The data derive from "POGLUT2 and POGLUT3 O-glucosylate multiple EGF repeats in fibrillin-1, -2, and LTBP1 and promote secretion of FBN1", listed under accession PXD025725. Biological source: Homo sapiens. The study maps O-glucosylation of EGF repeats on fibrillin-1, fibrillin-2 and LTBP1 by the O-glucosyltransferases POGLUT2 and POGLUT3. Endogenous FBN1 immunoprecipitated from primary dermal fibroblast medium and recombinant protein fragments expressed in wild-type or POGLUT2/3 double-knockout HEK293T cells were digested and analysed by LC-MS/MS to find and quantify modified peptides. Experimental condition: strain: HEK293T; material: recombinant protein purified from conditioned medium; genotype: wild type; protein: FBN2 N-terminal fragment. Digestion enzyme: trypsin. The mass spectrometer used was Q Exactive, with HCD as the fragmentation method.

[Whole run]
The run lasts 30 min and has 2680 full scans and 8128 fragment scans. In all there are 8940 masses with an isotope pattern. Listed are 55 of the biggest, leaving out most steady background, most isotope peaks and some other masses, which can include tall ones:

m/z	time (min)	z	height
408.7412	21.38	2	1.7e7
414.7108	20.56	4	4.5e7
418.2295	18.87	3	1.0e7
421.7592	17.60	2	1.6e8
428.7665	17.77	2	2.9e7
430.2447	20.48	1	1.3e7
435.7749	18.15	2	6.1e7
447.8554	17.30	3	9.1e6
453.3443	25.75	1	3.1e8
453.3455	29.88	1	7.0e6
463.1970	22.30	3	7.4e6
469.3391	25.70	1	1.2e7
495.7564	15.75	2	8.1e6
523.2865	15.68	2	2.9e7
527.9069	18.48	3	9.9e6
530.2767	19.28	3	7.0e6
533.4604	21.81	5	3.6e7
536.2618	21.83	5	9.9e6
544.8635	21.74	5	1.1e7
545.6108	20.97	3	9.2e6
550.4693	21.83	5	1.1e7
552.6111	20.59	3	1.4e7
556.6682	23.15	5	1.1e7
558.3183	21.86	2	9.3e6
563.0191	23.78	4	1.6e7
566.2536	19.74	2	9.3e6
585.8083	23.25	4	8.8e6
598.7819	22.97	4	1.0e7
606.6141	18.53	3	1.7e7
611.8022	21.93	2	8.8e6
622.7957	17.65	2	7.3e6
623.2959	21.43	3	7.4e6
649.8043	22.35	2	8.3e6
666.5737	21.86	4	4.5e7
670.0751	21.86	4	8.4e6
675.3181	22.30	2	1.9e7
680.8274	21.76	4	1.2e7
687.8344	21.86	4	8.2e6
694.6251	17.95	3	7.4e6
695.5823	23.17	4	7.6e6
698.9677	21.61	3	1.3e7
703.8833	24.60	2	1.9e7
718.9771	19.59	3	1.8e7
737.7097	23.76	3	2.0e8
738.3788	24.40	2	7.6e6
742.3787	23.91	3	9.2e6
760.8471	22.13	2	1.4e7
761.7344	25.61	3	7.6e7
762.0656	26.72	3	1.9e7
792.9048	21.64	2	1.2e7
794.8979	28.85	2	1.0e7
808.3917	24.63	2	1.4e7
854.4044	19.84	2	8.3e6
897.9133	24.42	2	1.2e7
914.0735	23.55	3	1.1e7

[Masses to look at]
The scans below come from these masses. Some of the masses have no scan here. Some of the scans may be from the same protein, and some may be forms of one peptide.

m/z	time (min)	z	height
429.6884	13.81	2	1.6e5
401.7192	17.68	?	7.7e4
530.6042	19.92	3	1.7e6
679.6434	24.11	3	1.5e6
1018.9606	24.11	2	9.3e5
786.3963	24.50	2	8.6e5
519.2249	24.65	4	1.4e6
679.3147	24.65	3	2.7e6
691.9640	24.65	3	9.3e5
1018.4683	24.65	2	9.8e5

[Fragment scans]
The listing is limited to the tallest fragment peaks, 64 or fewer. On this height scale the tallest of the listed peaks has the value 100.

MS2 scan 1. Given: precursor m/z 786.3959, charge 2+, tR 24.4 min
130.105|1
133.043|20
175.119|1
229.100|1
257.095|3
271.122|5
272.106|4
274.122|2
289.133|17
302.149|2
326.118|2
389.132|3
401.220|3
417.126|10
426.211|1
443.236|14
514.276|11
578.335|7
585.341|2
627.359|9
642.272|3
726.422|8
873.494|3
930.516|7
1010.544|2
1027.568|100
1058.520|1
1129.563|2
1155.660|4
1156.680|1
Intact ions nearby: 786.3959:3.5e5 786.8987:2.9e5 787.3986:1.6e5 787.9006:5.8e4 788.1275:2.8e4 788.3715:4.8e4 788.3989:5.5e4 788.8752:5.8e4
Possible sequences: {"C(pyrocam)IC(cam)KPGFVLAPNGR": "75%", "another sequence or form": "25%"}
From: Fibrillin-2 (FBN2, P35556), if the peptide is right
Interpreted peaks: 175.119 [y1] | 443.236 [y4] | 514.276 [y5] | 627.359 [y6] | 726.422 [y7] | 873.494 [y8] | 930.516 [y9] | 1027.568 [y10] | 1155.660 [y11] | 578.335 [y11^2] | 257.095 [b2] | 417.126 [b3] | 642.272 [b5] | 1058.520 [b9] | 1129.563 [b10] | 426.211 [y4-NH3] | 1010.544 [y10-NH3] | 229.100 [a2] | 389.132 [a3] | 274.122 [int IC(cam)] | 289.133 [int C(cam)K] | 302.149 [int PGF] | 401.220 [int PGFV] | 585.341 [int PGFVLA] | 133.043 [immonium C(cam)]

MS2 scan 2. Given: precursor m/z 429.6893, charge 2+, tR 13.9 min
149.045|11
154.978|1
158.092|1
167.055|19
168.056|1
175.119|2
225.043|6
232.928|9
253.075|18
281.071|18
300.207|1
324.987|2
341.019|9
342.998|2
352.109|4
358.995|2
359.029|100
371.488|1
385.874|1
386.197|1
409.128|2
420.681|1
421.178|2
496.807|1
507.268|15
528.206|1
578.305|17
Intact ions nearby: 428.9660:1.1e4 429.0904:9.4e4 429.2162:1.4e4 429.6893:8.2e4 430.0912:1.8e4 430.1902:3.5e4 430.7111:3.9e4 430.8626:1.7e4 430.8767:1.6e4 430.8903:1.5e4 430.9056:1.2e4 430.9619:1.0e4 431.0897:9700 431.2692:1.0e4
Possible sequences: {"C(pyrocam)HAGFQR": "70%", "another sequence or form": "30%"}
From: Fibrillin-2 (FBN2, P35556), if the peptide is right
Interpreted peaks: 175.119 [y1] | 507.268 [y4] | 578.305 [y5] | 281.071 [b2] | 352.109 [b3] | 409.128 [b4] | 158.092 [y1-NH3] | 253.075 [a2] | 420.681 [precursor-H2O^2] | 421.178 [precursor-NH3^2]

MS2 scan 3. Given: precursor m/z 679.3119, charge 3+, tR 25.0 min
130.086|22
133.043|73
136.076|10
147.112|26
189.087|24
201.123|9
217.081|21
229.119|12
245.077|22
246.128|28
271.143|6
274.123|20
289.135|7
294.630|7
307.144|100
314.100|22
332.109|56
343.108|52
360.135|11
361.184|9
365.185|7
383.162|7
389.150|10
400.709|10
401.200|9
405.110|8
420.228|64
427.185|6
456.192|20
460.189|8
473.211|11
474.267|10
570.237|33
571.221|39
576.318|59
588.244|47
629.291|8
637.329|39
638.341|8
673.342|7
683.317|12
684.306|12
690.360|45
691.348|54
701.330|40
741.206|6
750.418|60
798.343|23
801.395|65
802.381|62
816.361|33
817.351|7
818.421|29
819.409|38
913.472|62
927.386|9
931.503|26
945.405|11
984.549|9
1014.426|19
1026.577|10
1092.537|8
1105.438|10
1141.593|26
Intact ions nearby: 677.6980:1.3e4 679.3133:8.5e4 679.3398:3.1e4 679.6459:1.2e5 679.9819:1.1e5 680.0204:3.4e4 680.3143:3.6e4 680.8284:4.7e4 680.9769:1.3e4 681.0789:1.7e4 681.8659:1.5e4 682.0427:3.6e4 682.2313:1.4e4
Possible sequences: {"QAC(cam)IDIDEC(cam)IQNGVLC(cam)K": "99%"}
From: Fibrillin-2 (FBN2, P35556)
Interpreted peaks: 147.112 [y1] | 307.144 [y2] | 420.228 [y3] | 576.318 [y5] | 690.360 [y6] | 818.421 [y7] | 931.503 [y8] | 360.135 [b3] | 473.211 [b4] | 588.244 [b5] | 701.330 [b6] | 816.361 [b7] | 945.405 [b8] | 1105.438 [b9] | 130.086 [y1-NH3] | 289.135 [y2-H2O] | 673.342 [y6-NH3] | 801.395 [y7-NH3] | 401.200 [y7-NH3^2] | 343.108 [b3-NH3] | 456.192 [b4-NH3] | 570.237 [b5-H2O] | 571.221 [b5-NH3] | 683.317 [b6-H2O] | 684.306 [b6-NH3] | 798.343 [b7-H2O] | 927.386 [b8-H2O] | 201.123 [int ID-CO] | 217.081 [int DE-CO] | 229.119 [int ID] | 245.077 [int DE] | 246.128 [int C(cam)I-CO] | 271.143 [int NGV] | 274.123 [int C(cam)I] | 389.150 [int C(cam)ID] | 405.110 [int DEC(cam)] | 460.189 [int AC(cam)ID] | 133.043 [immonium C(cam)]

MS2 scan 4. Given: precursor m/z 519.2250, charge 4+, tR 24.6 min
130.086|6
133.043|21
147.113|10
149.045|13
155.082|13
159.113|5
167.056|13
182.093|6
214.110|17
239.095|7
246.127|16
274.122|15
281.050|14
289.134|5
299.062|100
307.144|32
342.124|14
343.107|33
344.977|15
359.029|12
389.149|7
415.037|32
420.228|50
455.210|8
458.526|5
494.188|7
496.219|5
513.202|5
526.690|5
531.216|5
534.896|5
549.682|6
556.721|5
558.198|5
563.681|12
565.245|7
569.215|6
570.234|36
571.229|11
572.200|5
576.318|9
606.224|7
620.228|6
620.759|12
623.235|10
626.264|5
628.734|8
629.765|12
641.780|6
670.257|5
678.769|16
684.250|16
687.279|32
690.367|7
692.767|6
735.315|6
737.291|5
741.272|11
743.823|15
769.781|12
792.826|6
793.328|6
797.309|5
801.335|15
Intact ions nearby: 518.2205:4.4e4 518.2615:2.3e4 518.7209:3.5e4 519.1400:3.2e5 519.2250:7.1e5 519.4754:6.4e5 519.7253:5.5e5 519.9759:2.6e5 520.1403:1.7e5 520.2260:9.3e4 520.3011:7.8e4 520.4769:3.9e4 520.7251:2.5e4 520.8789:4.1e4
Against scan 3, the neutral mass is about 37.96 Da heavier. The peaks in common include that scan's y1, y2, y3, y5 and y6.
Possible sequences: {"QAC(cam)IDIDEC(cam)IQNGVLC(cam)K and a calcium ion in place of two protons (+37.947 Da), position not fixed by the fragments": "90%"}
From: Fibrillin-2 (FBN2, P35556)
Interpreted peaks: 147.113 [y1] | 307.144 [y2] | 420.228 [y3] | 576.318 [y5] | 690.367 [y6] | 629.765 [y10^2] | 687.279 [y11^2] | 743.823 [y12^2] | 801.335 [y13^2] | 130.086 [y1-NH3] | 289.134 [y2-H2O] | 620.759 [y10-H2O^2] | 678.769 [y11-NH3^2] | 735.315 [y12-NH3^2] | 792.826 [y13-NH3^2] | 182.093 [b2-H2O] | 342.124 [b3-H2O] | 343.107 [b3-NH3] | 455.210 [b4-H2O] | 570.234 [b5-H2O] | 246.127 [int C(cam)I-CO] | 274.122 [int C(cam)I] | 389.149 [int C(cam)ID] | 133.043 [immonium C(cam)] | 793.328 [y13-NH3^2+i]

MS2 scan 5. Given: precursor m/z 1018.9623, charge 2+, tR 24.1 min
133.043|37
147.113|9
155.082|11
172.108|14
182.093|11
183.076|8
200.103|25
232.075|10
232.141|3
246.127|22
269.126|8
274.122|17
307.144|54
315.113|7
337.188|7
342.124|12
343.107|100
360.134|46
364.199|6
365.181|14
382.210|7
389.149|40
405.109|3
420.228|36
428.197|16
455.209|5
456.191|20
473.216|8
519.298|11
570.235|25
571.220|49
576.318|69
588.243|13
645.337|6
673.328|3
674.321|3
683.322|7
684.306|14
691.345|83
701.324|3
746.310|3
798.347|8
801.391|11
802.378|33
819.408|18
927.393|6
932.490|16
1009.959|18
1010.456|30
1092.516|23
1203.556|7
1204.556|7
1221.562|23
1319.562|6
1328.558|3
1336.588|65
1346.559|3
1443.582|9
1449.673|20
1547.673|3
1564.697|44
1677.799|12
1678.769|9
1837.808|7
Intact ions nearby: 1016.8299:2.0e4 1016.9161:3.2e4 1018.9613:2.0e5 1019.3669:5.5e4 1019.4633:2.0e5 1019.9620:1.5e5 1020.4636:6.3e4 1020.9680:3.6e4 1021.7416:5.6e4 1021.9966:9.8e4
Compared with scan 3, this peptide measures about 1.00 Da heavier. The peaks in common include that scan's b3, b4, b5, b6, y1, y2, y3 and y5. Moved by the same mass: that scan's y6 to 691.345, y7 to 819.408, y8 to 932.490.
Possible sequences: {"QAC(cam)IDIDEC(cam)IQN(deam)GVLC(cam)K": "99%"}
From: Fibrillin-2 (FBN2, P35556)
Interpreted peaks: 147.113 [y1] | 307.144 [y2] | 420.228 [y3] | 519.298 [y4] | 576.318 [y5] | 691.345 [y6] | 819.408 [y7] | 932.490 [y8] | 1092.516 [y9] | 1221.562 [y10] | 1336.588 [y11] | 1449.673 [y12] | 1564.697 [y13] | 1677.799 [y14] | 1837.808 [y15] | 200.103 [b2] | 360.134 [b3] | 473.216 [b4] | 588.243 [b5] | 701.324 [b6] | 1346.559 [b11] | 674.321 [y6-NH3] | 802.378 [y7-NH3] | 1203.556 [y10-H2O] | 1319.562 [y11-NH3] | 1547.673 [y13-NH3] | 182.093 [b2-H2O] | 183.076 [b2-NH3] | 342.124 [b3-H2O] | 343.107 [b3-NH3] | 455.209 [b4-H2O] | 456.191 [b4-NH3] | 570.235 [b5-H2O] | 571.220 [b5-NH3] | 683.322 [b6-H2O] | 684.306 [b6-NH3] | 798.347 [b7-H2O] | 927.393 [b8-H2O] | 1328.558 [b11-H2O] | 1443.582 [b12-H2O] | 172.108 [a2] | 1009.959 [precursor-H2O^2] | 1010.456 [precursor-NH3^2] | 232.075 [int AC(cam)] | 246.127 [int C(cam)I-CO] | 274.122 [int C(cam)I] | 389.149 [int C(cam)ID] | 405.109 [int DEC(cam)] | 133.043 [immonium C(cam)] | 1204.556 [y10-H2O+i]

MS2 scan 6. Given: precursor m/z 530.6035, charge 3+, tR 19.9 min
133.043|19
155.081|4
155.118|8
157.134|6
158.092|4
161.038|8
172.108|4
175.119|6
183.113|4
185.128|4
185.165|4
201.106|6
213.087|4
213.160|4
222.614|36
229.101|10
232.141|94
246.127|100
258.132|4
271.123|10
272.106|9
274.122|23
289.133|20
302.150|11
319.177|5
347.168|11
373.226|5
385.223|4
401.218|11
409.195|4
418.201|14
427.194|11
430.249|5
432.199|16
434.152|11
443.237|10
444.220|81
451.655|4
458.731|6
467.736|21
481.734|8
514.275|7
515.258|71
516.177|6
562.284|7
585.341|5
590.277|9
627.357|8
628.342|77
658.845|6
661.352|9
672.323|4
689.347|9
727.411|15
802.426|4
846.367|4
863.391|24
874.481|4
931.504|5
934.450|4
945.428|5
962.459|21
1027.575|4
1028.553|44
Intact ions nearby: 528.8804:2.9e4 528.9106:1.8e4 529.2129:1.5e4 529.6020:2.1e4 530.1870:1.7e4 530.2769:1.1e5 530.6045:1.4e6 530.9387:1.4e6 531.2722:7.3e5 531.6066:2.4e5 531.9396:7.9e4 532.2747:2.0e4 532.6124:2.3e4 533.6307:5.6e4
Possible sequences: {"C(cam)IC(cam)KPGFVLAPN(deam)GR": "99%"}
From: Fibrillin-2 (FBN2, P35556)
Interpreted peaks: 175.119 [y1] | 232.141 [y2] | 347.168 [y3] | 444.220 [y4] | 222.614 [y4^2] | 515.258 [y5] | 258.132 [y5^2] | 628.342 [y6] | 727.411 [y7] | 874.481 [y8] | 931.504 [y9] | 1028.553 [y10] | 658.845 [y12^2] | 274.122 [b2] | 434.152 [b3] | 863.391 [b7] | 432.199 [b7^2] | 962.459 [b8] | 481.734 [b8^2] | 158.092 [y1-NH3] | 427.194 [y4-NH3] | 846.367 [b7-NH3] | 945.428 [b8-NH3] | 133.043 [a1] | 246.127 [a2] | 155.081 [int PG] | 157.134 [int LA-CO] | 185.128 [int LA] | 185.165 [int VL-CO] | 213.087 [int PN(deam)] | 213.160 [int VL] | 289.133 [int C(cam)K] | 302.150 [int PGF] | 401.218 [int PGFV] | 430.249 [int KPGF] | 585.341 [int PGFVLA]

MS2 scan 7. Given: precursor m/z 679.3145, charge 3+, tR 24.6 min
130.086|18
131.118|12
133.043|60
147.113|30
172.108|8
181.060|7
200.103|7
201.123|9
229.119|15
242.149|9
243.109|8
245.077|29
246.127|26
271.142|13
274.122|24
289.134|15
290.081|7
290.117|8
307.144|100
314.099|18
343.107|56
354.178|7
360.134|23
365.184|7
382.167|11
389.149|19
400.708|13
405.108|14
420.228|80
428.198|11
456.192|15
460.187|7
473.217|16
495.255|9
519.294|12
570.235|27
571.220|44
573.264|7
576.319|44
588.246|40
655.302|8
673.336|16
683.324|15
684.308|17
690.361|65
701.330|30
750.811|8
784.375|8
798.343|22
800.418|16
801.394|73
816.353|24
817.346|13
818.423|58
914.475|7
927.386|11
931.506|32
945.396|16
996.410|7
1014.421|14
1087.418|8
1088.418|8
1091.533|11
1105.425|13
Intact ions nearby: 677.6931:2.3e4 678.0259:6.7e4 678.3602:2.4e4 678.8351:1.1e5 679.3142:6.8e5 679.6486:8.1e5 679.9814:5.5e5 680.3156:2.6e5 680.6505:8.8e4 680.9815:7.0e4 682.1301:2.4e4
Same precursor as scan 3 and at about the same time. Recurring here: scan 3's b9, y1, y2, y3, y5, y6, y7 and y8.
Possible sequences: {"QAC(cam)IDIDEC(cam)IQNGVLC(cam)K": "99%"}
From: Fibrillin-2 (FBN2, P35556)
Interpreted peaks: 147.113 [y1] | 307.144 [y2] | 420.228 [y3] | 519.294 [y4] | 576.319 [y5] | 690.361 [y6] | 818.423 [y7] | 931.506 [y8] | 1091.533 [y9] | 200.103 [b2] | 360.134 [b3] | 473.217 [b4] | 588.246 [b5] | 701.330 [b6] | 816.353 [b7] | 945.396 [b8] | 1105.425 [b9] | 130.086 [y1-NH3] | 289.134 [y2-H2O] | 290.117 [y2-NH3] | 673.336 [y6-NH3] | 801.394 [y7-NH3] | 914.475 [y8-NH3] | 343.107 [b3-NH3] | 456.192 [b4-NH3] | 570.235 [b5-H2O] | 571.220 [b5-NH3] | 683.324 [b6-H2O] | 684.308 [b6-NH3] | 798.343 [b7-H2O] | 927.386 [b8-H2O] | 1087.418 [b9-H2O] | 172.108 [a2] | 201.123 [int ID-CO] | 229.119 [int ID] | 242.149 [int IQ] | 243.109 [int QN] | 245.077 [int DE] | 246.127 [int C(cam)I-CO] | 271.142 [int NGV] | 274.122 [int C(cam)I] | 290.081 [int EC(cam)] | 389.149 [int C(cam)ID] | 405.108 [int DEC(cam)] | 460.187 [int AC(cam)ID] | 133.043 [immonium C(cam)] | 1088.418 [b9-H2O+i]

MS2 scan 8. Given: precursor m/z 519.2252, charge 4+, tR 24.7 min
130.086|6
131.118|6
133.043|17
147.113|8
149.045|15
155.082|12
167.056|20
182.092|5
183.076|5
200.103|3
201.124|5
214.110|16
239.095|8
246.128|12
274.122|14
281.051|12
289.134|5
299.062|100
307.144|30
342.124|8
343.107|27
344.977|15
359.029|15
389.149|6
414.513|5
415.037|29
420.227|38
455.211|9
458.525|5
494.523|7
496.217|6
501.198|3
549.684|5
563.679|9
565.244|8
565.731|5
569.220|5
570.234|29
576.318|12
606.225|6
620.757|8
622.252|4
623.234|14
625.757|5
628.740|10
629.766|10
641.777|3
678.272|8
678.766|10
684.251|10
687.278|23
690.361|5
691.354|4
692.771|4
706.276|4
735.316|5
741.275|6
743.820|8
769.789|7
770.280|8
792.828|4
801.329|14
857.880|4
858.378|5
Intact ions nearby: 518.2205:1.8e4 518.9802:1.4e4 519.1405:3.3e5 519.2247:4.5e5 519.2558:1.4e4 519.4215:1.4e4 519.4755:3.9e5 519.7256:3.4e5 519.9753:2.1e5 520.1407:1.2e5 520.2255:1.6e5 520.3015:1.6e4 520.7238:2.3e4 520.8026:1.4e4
Same precursor as scan 4 and at about the same time. Shared peaks include scan 4's y2, y3, y5, y6, y10^2, y11^2, y12^2 and y13^2.
Possible sequences: {"QAC(cam)IDIDEC(cam)IQNGVLC(cam)K + a calcium ion in place of two protons (+37.947 Da) (site open)": "90%"}
From: Fibrillin-2 (FBN2, P35556)
Interpreted peaks: 147.113 [y1] | 307.144 [y2] | 420.227 [y3] | 576.318 [y5] | 690.361 [y6] | 629.766 [y10^2] | 687.278 [y11^2] | 743.820 [y12^2] | 801.329 [y13^2] | 857.880 [y14^2] | 200.103 [b2] | 130.086 [y1-NH3] | 289.134 [y2-H2O] | 620.757 [y10-H2O^2] | 678.272 [y11-H2O^2] | 678.766 [y11-NH3^2] | 792.828 [y13-NH3^2] | 182.092 [b2-H2O] | 183.076 [b2-NH3] | 342.124 [b3-H2O] | 343.107 [b3-NH3] | 455.211 [b4-H2O] | 570.234 [b5-H2O] | 389.149 [int C(cam)ID] | 133.043 [immonium C(cam)] | 858.378 [y14^2+i]

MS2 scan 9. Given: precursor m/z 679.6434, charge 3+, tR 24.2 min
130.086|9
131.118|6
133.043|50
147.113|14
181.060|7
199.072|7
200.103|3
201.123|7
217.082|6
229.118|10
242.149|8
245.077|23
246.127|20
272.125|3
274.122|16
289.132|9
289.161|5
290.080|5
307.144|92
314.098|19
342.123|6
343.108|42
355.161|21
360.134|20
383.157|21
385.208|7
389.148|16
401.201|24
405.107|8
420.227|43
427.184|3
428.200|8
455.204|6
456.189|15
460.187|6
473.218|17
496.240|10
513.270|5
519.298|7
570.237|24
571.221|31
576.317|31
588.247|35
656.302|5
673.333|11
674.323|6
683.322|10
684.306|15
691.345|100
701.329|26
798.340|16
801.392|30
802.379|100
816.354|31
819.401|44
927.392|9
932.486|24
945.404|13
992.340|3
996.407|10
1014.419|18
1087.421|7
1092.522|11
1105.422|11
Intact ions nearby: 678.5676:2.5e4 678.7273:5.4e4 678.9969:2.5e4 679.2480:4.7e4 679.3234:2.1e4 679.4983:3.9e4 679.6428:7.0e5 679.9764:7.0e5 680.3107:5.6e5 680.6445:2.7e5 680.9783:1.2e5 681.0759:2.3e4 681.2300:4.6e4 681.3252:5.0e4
The same neutral mass as scan 5, at another charge and at about the same time. The peaks in common include that scan's y2, y3, y4, y5, y6, y7, y8 and y9.
Possible sequences: {"QAC(cam)IDIDEC(cam)IQN(deam)GVLC(cam)K": "99%"}
From: Fibrillin-2 (FBN2, P35556)
Interpreted peaks: 147.113 [y1] | 307.144 [y2] | 420.227 [y3] | 519.298 [y4] | 576.317 [y5] | 691.345 [y6] | 819.401 [y7] | 932.486 [y8] | 1092.522 [y9] | 200.103 [b2] | 360.134 [b3] | 473.218 [b4] | 588.247 [b5] | 701.329 [b6] | 816.354 [b7] | 945.404 [b8] | 1105.422 [b9] | 130.086 [y1-NH3] | 289.132 [y2-H2O] | 674.323 [y6-NH3] | 802.379 [y7-NH3] | 342.123 [b3-H2O] | 343.108 [b3-NH3] | 455.204 [b4-H2O] | 456.189 [b4-NH3] | 570.237 [b5-H2O] | 571.221 [b5-NH3] | 683.322 [b6-H2O] | 684.306 [b6-NH3] | 798.340 [b7-H2O] | 927.392 [b8-H2O] | 1087.421 [b9-H2O] | 673.333 [a6] | 201.123 [int ID-CO] | 217.082 [int DE-CO] | 229.118 [int ID] | 242.149 [int IQ] | 245.077 [int DE] | 246.127 [int C(cam)I-CO] | 272.125 [int N(deam)GV] | 274.122 [int C(cam)I] | 290.080 [int EC(cam)] | 385.208 [int N(deam)GVL] | 389.148 [int C(cam)ID] | 405.107 [int DEC(cam)] | 460.187 [int AC(cam)ID] | 133.043 [immonium C(cam)]

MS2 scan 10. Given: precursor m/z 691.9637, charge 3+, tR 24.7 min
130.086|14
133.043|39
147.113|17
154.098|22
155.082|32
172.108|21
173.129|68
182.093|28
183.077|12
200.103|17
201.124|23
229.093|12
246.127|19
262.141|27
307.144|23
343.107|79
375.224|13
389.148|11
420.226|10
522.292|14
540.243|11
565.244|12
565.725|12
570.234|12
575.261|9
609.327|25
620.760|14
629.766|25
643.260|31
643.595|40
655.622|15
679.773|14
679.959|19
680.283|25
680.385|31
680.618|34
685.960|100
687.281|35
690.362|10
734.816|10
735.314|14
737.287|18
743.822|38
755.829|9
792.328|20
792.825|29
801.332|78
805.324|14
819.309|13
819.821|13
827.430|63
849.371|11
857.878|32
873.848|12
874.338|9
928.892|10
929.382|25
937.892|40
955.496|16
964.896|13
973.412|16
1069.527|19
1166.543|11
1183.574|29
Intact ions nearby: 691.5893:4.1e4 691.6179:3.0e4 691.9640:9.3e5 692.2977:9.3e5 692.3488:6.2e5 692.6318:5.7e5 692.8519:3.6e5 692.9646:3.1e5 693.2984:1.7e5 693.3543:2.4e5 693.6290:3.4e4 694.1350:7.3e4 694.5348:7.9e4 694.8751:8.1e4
Same neutral mass as scan 4, at another charge and at about the same time. Recurring here: that scan's y1, y2, y3, y6, y10^2, y11^2, y12^2 and y13^2.
Possible sequences: {"QAC(cam)IDIDEC(cam)IQNGVLC(cam)K and a calcium ion in place of two protons (+37.947 Da), position not fixed by the fragments": "90%"}
From: Fibrillin-2 (FBN2, P35556)
Interpreted peaks: 147.113 [y1] | 307.144 [y2] | 420.226 [y3] | 690.362 [y6] | 629.766 [y10^2] | 687.281 [y11^2] | 743.822 [y12^2] | 801.332 [y13^2] | 857.878 [y14^2] | 937.892 [y15^2] | 973.412 [y16^2] | 200.103 [b2] | 130.086 [y1-NH3] | 620.760 [y10-H2O^2] | 734.816 [y12-H2O^2] | 735.314 [y12-NH3^2] | 792.328 [y13-H2O^2] | 792.825 [y13-NH3^2] | 849.371 [y14-NH3^2] | 928.892 [y15-H2O^2] | 929.382 [y15-NH3^2] | 964.896 [y16-NH3^2] | 182.093 [b2-H2O] | 183.077 [b2-NH3] | 343.107 [b3-NH3] | 570.234 [b5-H2O] | 172.108 [a2] | 685.960 [precursor-H2O^3] | 389.148 [int C(cam)ID] | 133.043 [immonium C(cam)]

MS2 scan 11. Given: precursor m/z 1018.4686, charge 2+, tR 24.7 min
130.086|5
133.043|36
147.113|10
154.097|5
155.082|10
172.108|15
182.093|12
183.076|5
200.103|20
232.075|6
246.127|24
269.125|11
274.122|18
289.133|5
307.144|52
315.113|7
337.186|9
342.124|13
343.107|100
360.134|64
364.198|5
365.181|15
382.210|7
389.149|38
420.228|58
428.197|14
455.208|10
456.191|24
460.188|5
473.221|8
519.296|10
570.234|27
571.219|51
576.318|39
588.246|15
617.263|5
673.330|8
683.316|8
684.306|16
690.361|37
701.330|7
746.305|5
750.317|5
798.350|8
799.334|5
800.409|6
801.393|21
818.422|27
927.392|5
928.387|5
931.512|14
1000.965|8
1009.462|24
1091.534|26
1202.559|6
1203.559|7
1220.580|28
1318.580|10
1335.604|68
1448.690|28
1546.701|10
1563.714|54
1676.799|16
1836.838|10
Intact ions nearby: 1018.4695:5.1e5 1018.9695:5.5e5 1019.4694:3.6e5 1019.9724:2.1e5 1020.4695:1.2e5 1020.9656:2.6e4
Same neutral mass as scan 7, at another charge and at about the same time. Shared peaks include scan 7's y2, y3, y4, y5, y6, y7, y8 and y9.
Possible sequences: {"QAC(cam)IDIDEC(cam)IQNGVLC(cam)K": "99%"}
From: Fibrillin-2 (FBN2, P35556)
Interpreted peaks: 147.113 [y1] | 307.144 [y2] | 420.228 [y3] | 519.296 [y4] | 576.318 [y5] | 690.361 [y6] | 818.422 [y7] | 931.512 [y8] | 1091.534 [y9] | 1220.580 [y10] | 1335.604 [y11] | 1448.690 [y12] | 1563.714 [y13] | 1676.799 [y14] | 1836.838 [y15] | 200.103 [b2] | 360.134 [b3] | 473.221 [b4] | 588.246 [b5] | 701.330 [b6] | 130.086 [y1-NH3] | 289.133 [y2-H2O] | 673.330 [y6-NH3] | 801.393 [y7-NH3] | 1202.559 [y10-H2O] | 1203.559 [y10-NH3] | 1318.580 [y11-NH3] | 1546.701 [y13-NH3] | 182.093 [b2-H2O] | 183.076 [b2-NH3] | 342.124 [b3-H2O] | 343.107 [b3-NH3] | 455.208 [b4-H2O] | 456.191 [b4-NH3] | 570.234 [b5-H2O] | 571.219 [b5-NH3] | 683.316 [b6-H2O] | 684.306 [b6-NH3] | 798.350 [b7-H2O] | 799.334 [b7-NH3] | 927.392 [b8-H2O] | 172.108 [a2] | 1009.462 [precursor-H2O^2] | 232.075 [int AC(cam)] | 246.127 [int C(cam)I-CO] | 274.122 [int C(cam)I] | 389.149 [int C(cam)ID] | 460.188 [int AC(cam)ID] | 133.043 [immonium C(cam)]

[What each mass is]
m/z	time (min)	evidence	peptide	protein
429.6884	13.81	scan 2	C(pyrocam)HAGFQR (uncertain)	FBN2, if the peptide is right
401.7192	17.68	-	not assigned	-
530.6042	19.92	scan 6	C(cam)IC(cam)KPGFVLAPN(deam)GR	FBN2
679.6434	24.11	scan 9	QAC(cam)IDIDEC(cam)IQN(deam)GVLC(cam)K	FBN2
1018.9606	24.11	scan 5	QAC(cam)IDIDEC(cam)IQN(deam)GVLC(cam)K	FBN2
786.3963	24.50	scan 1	C(pyrocam)IC(cam)KPGFVLAPNGR (uncertain)	FBN2, if the peptide is right
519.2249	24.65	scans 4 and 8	QAC(cam)IDIDEC(cam)IQNGVLC(cam)K, carrying a calcium ion in place of two protons (+37.947 Da) at an undetermined site	FBN2
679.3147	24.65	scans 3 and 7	QAC(cam)IDIDEC(cam)IQNGVLC(cam)K	FBN2
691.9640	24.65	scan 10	QAC(cam)IDIDEC(cam)IQNGVLC(cam)K and a calcium ion in place of two protons (+37.947 Da), position not fixed by the fragments	FBN2
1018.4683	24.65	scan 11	QAC(cam)IDIDEC(cam)IQNGVLC(cam)K	FBN2

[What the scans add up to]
- Scans 3, 4, 5, 6, 7, 8, 9, 10 and 11: 2 peptides of Fibrillin-2 (FBN2, P35556). These scans cover residues 571-587 and 641-654 of its 2912 residues. Scans 1 and 2 may belong here too.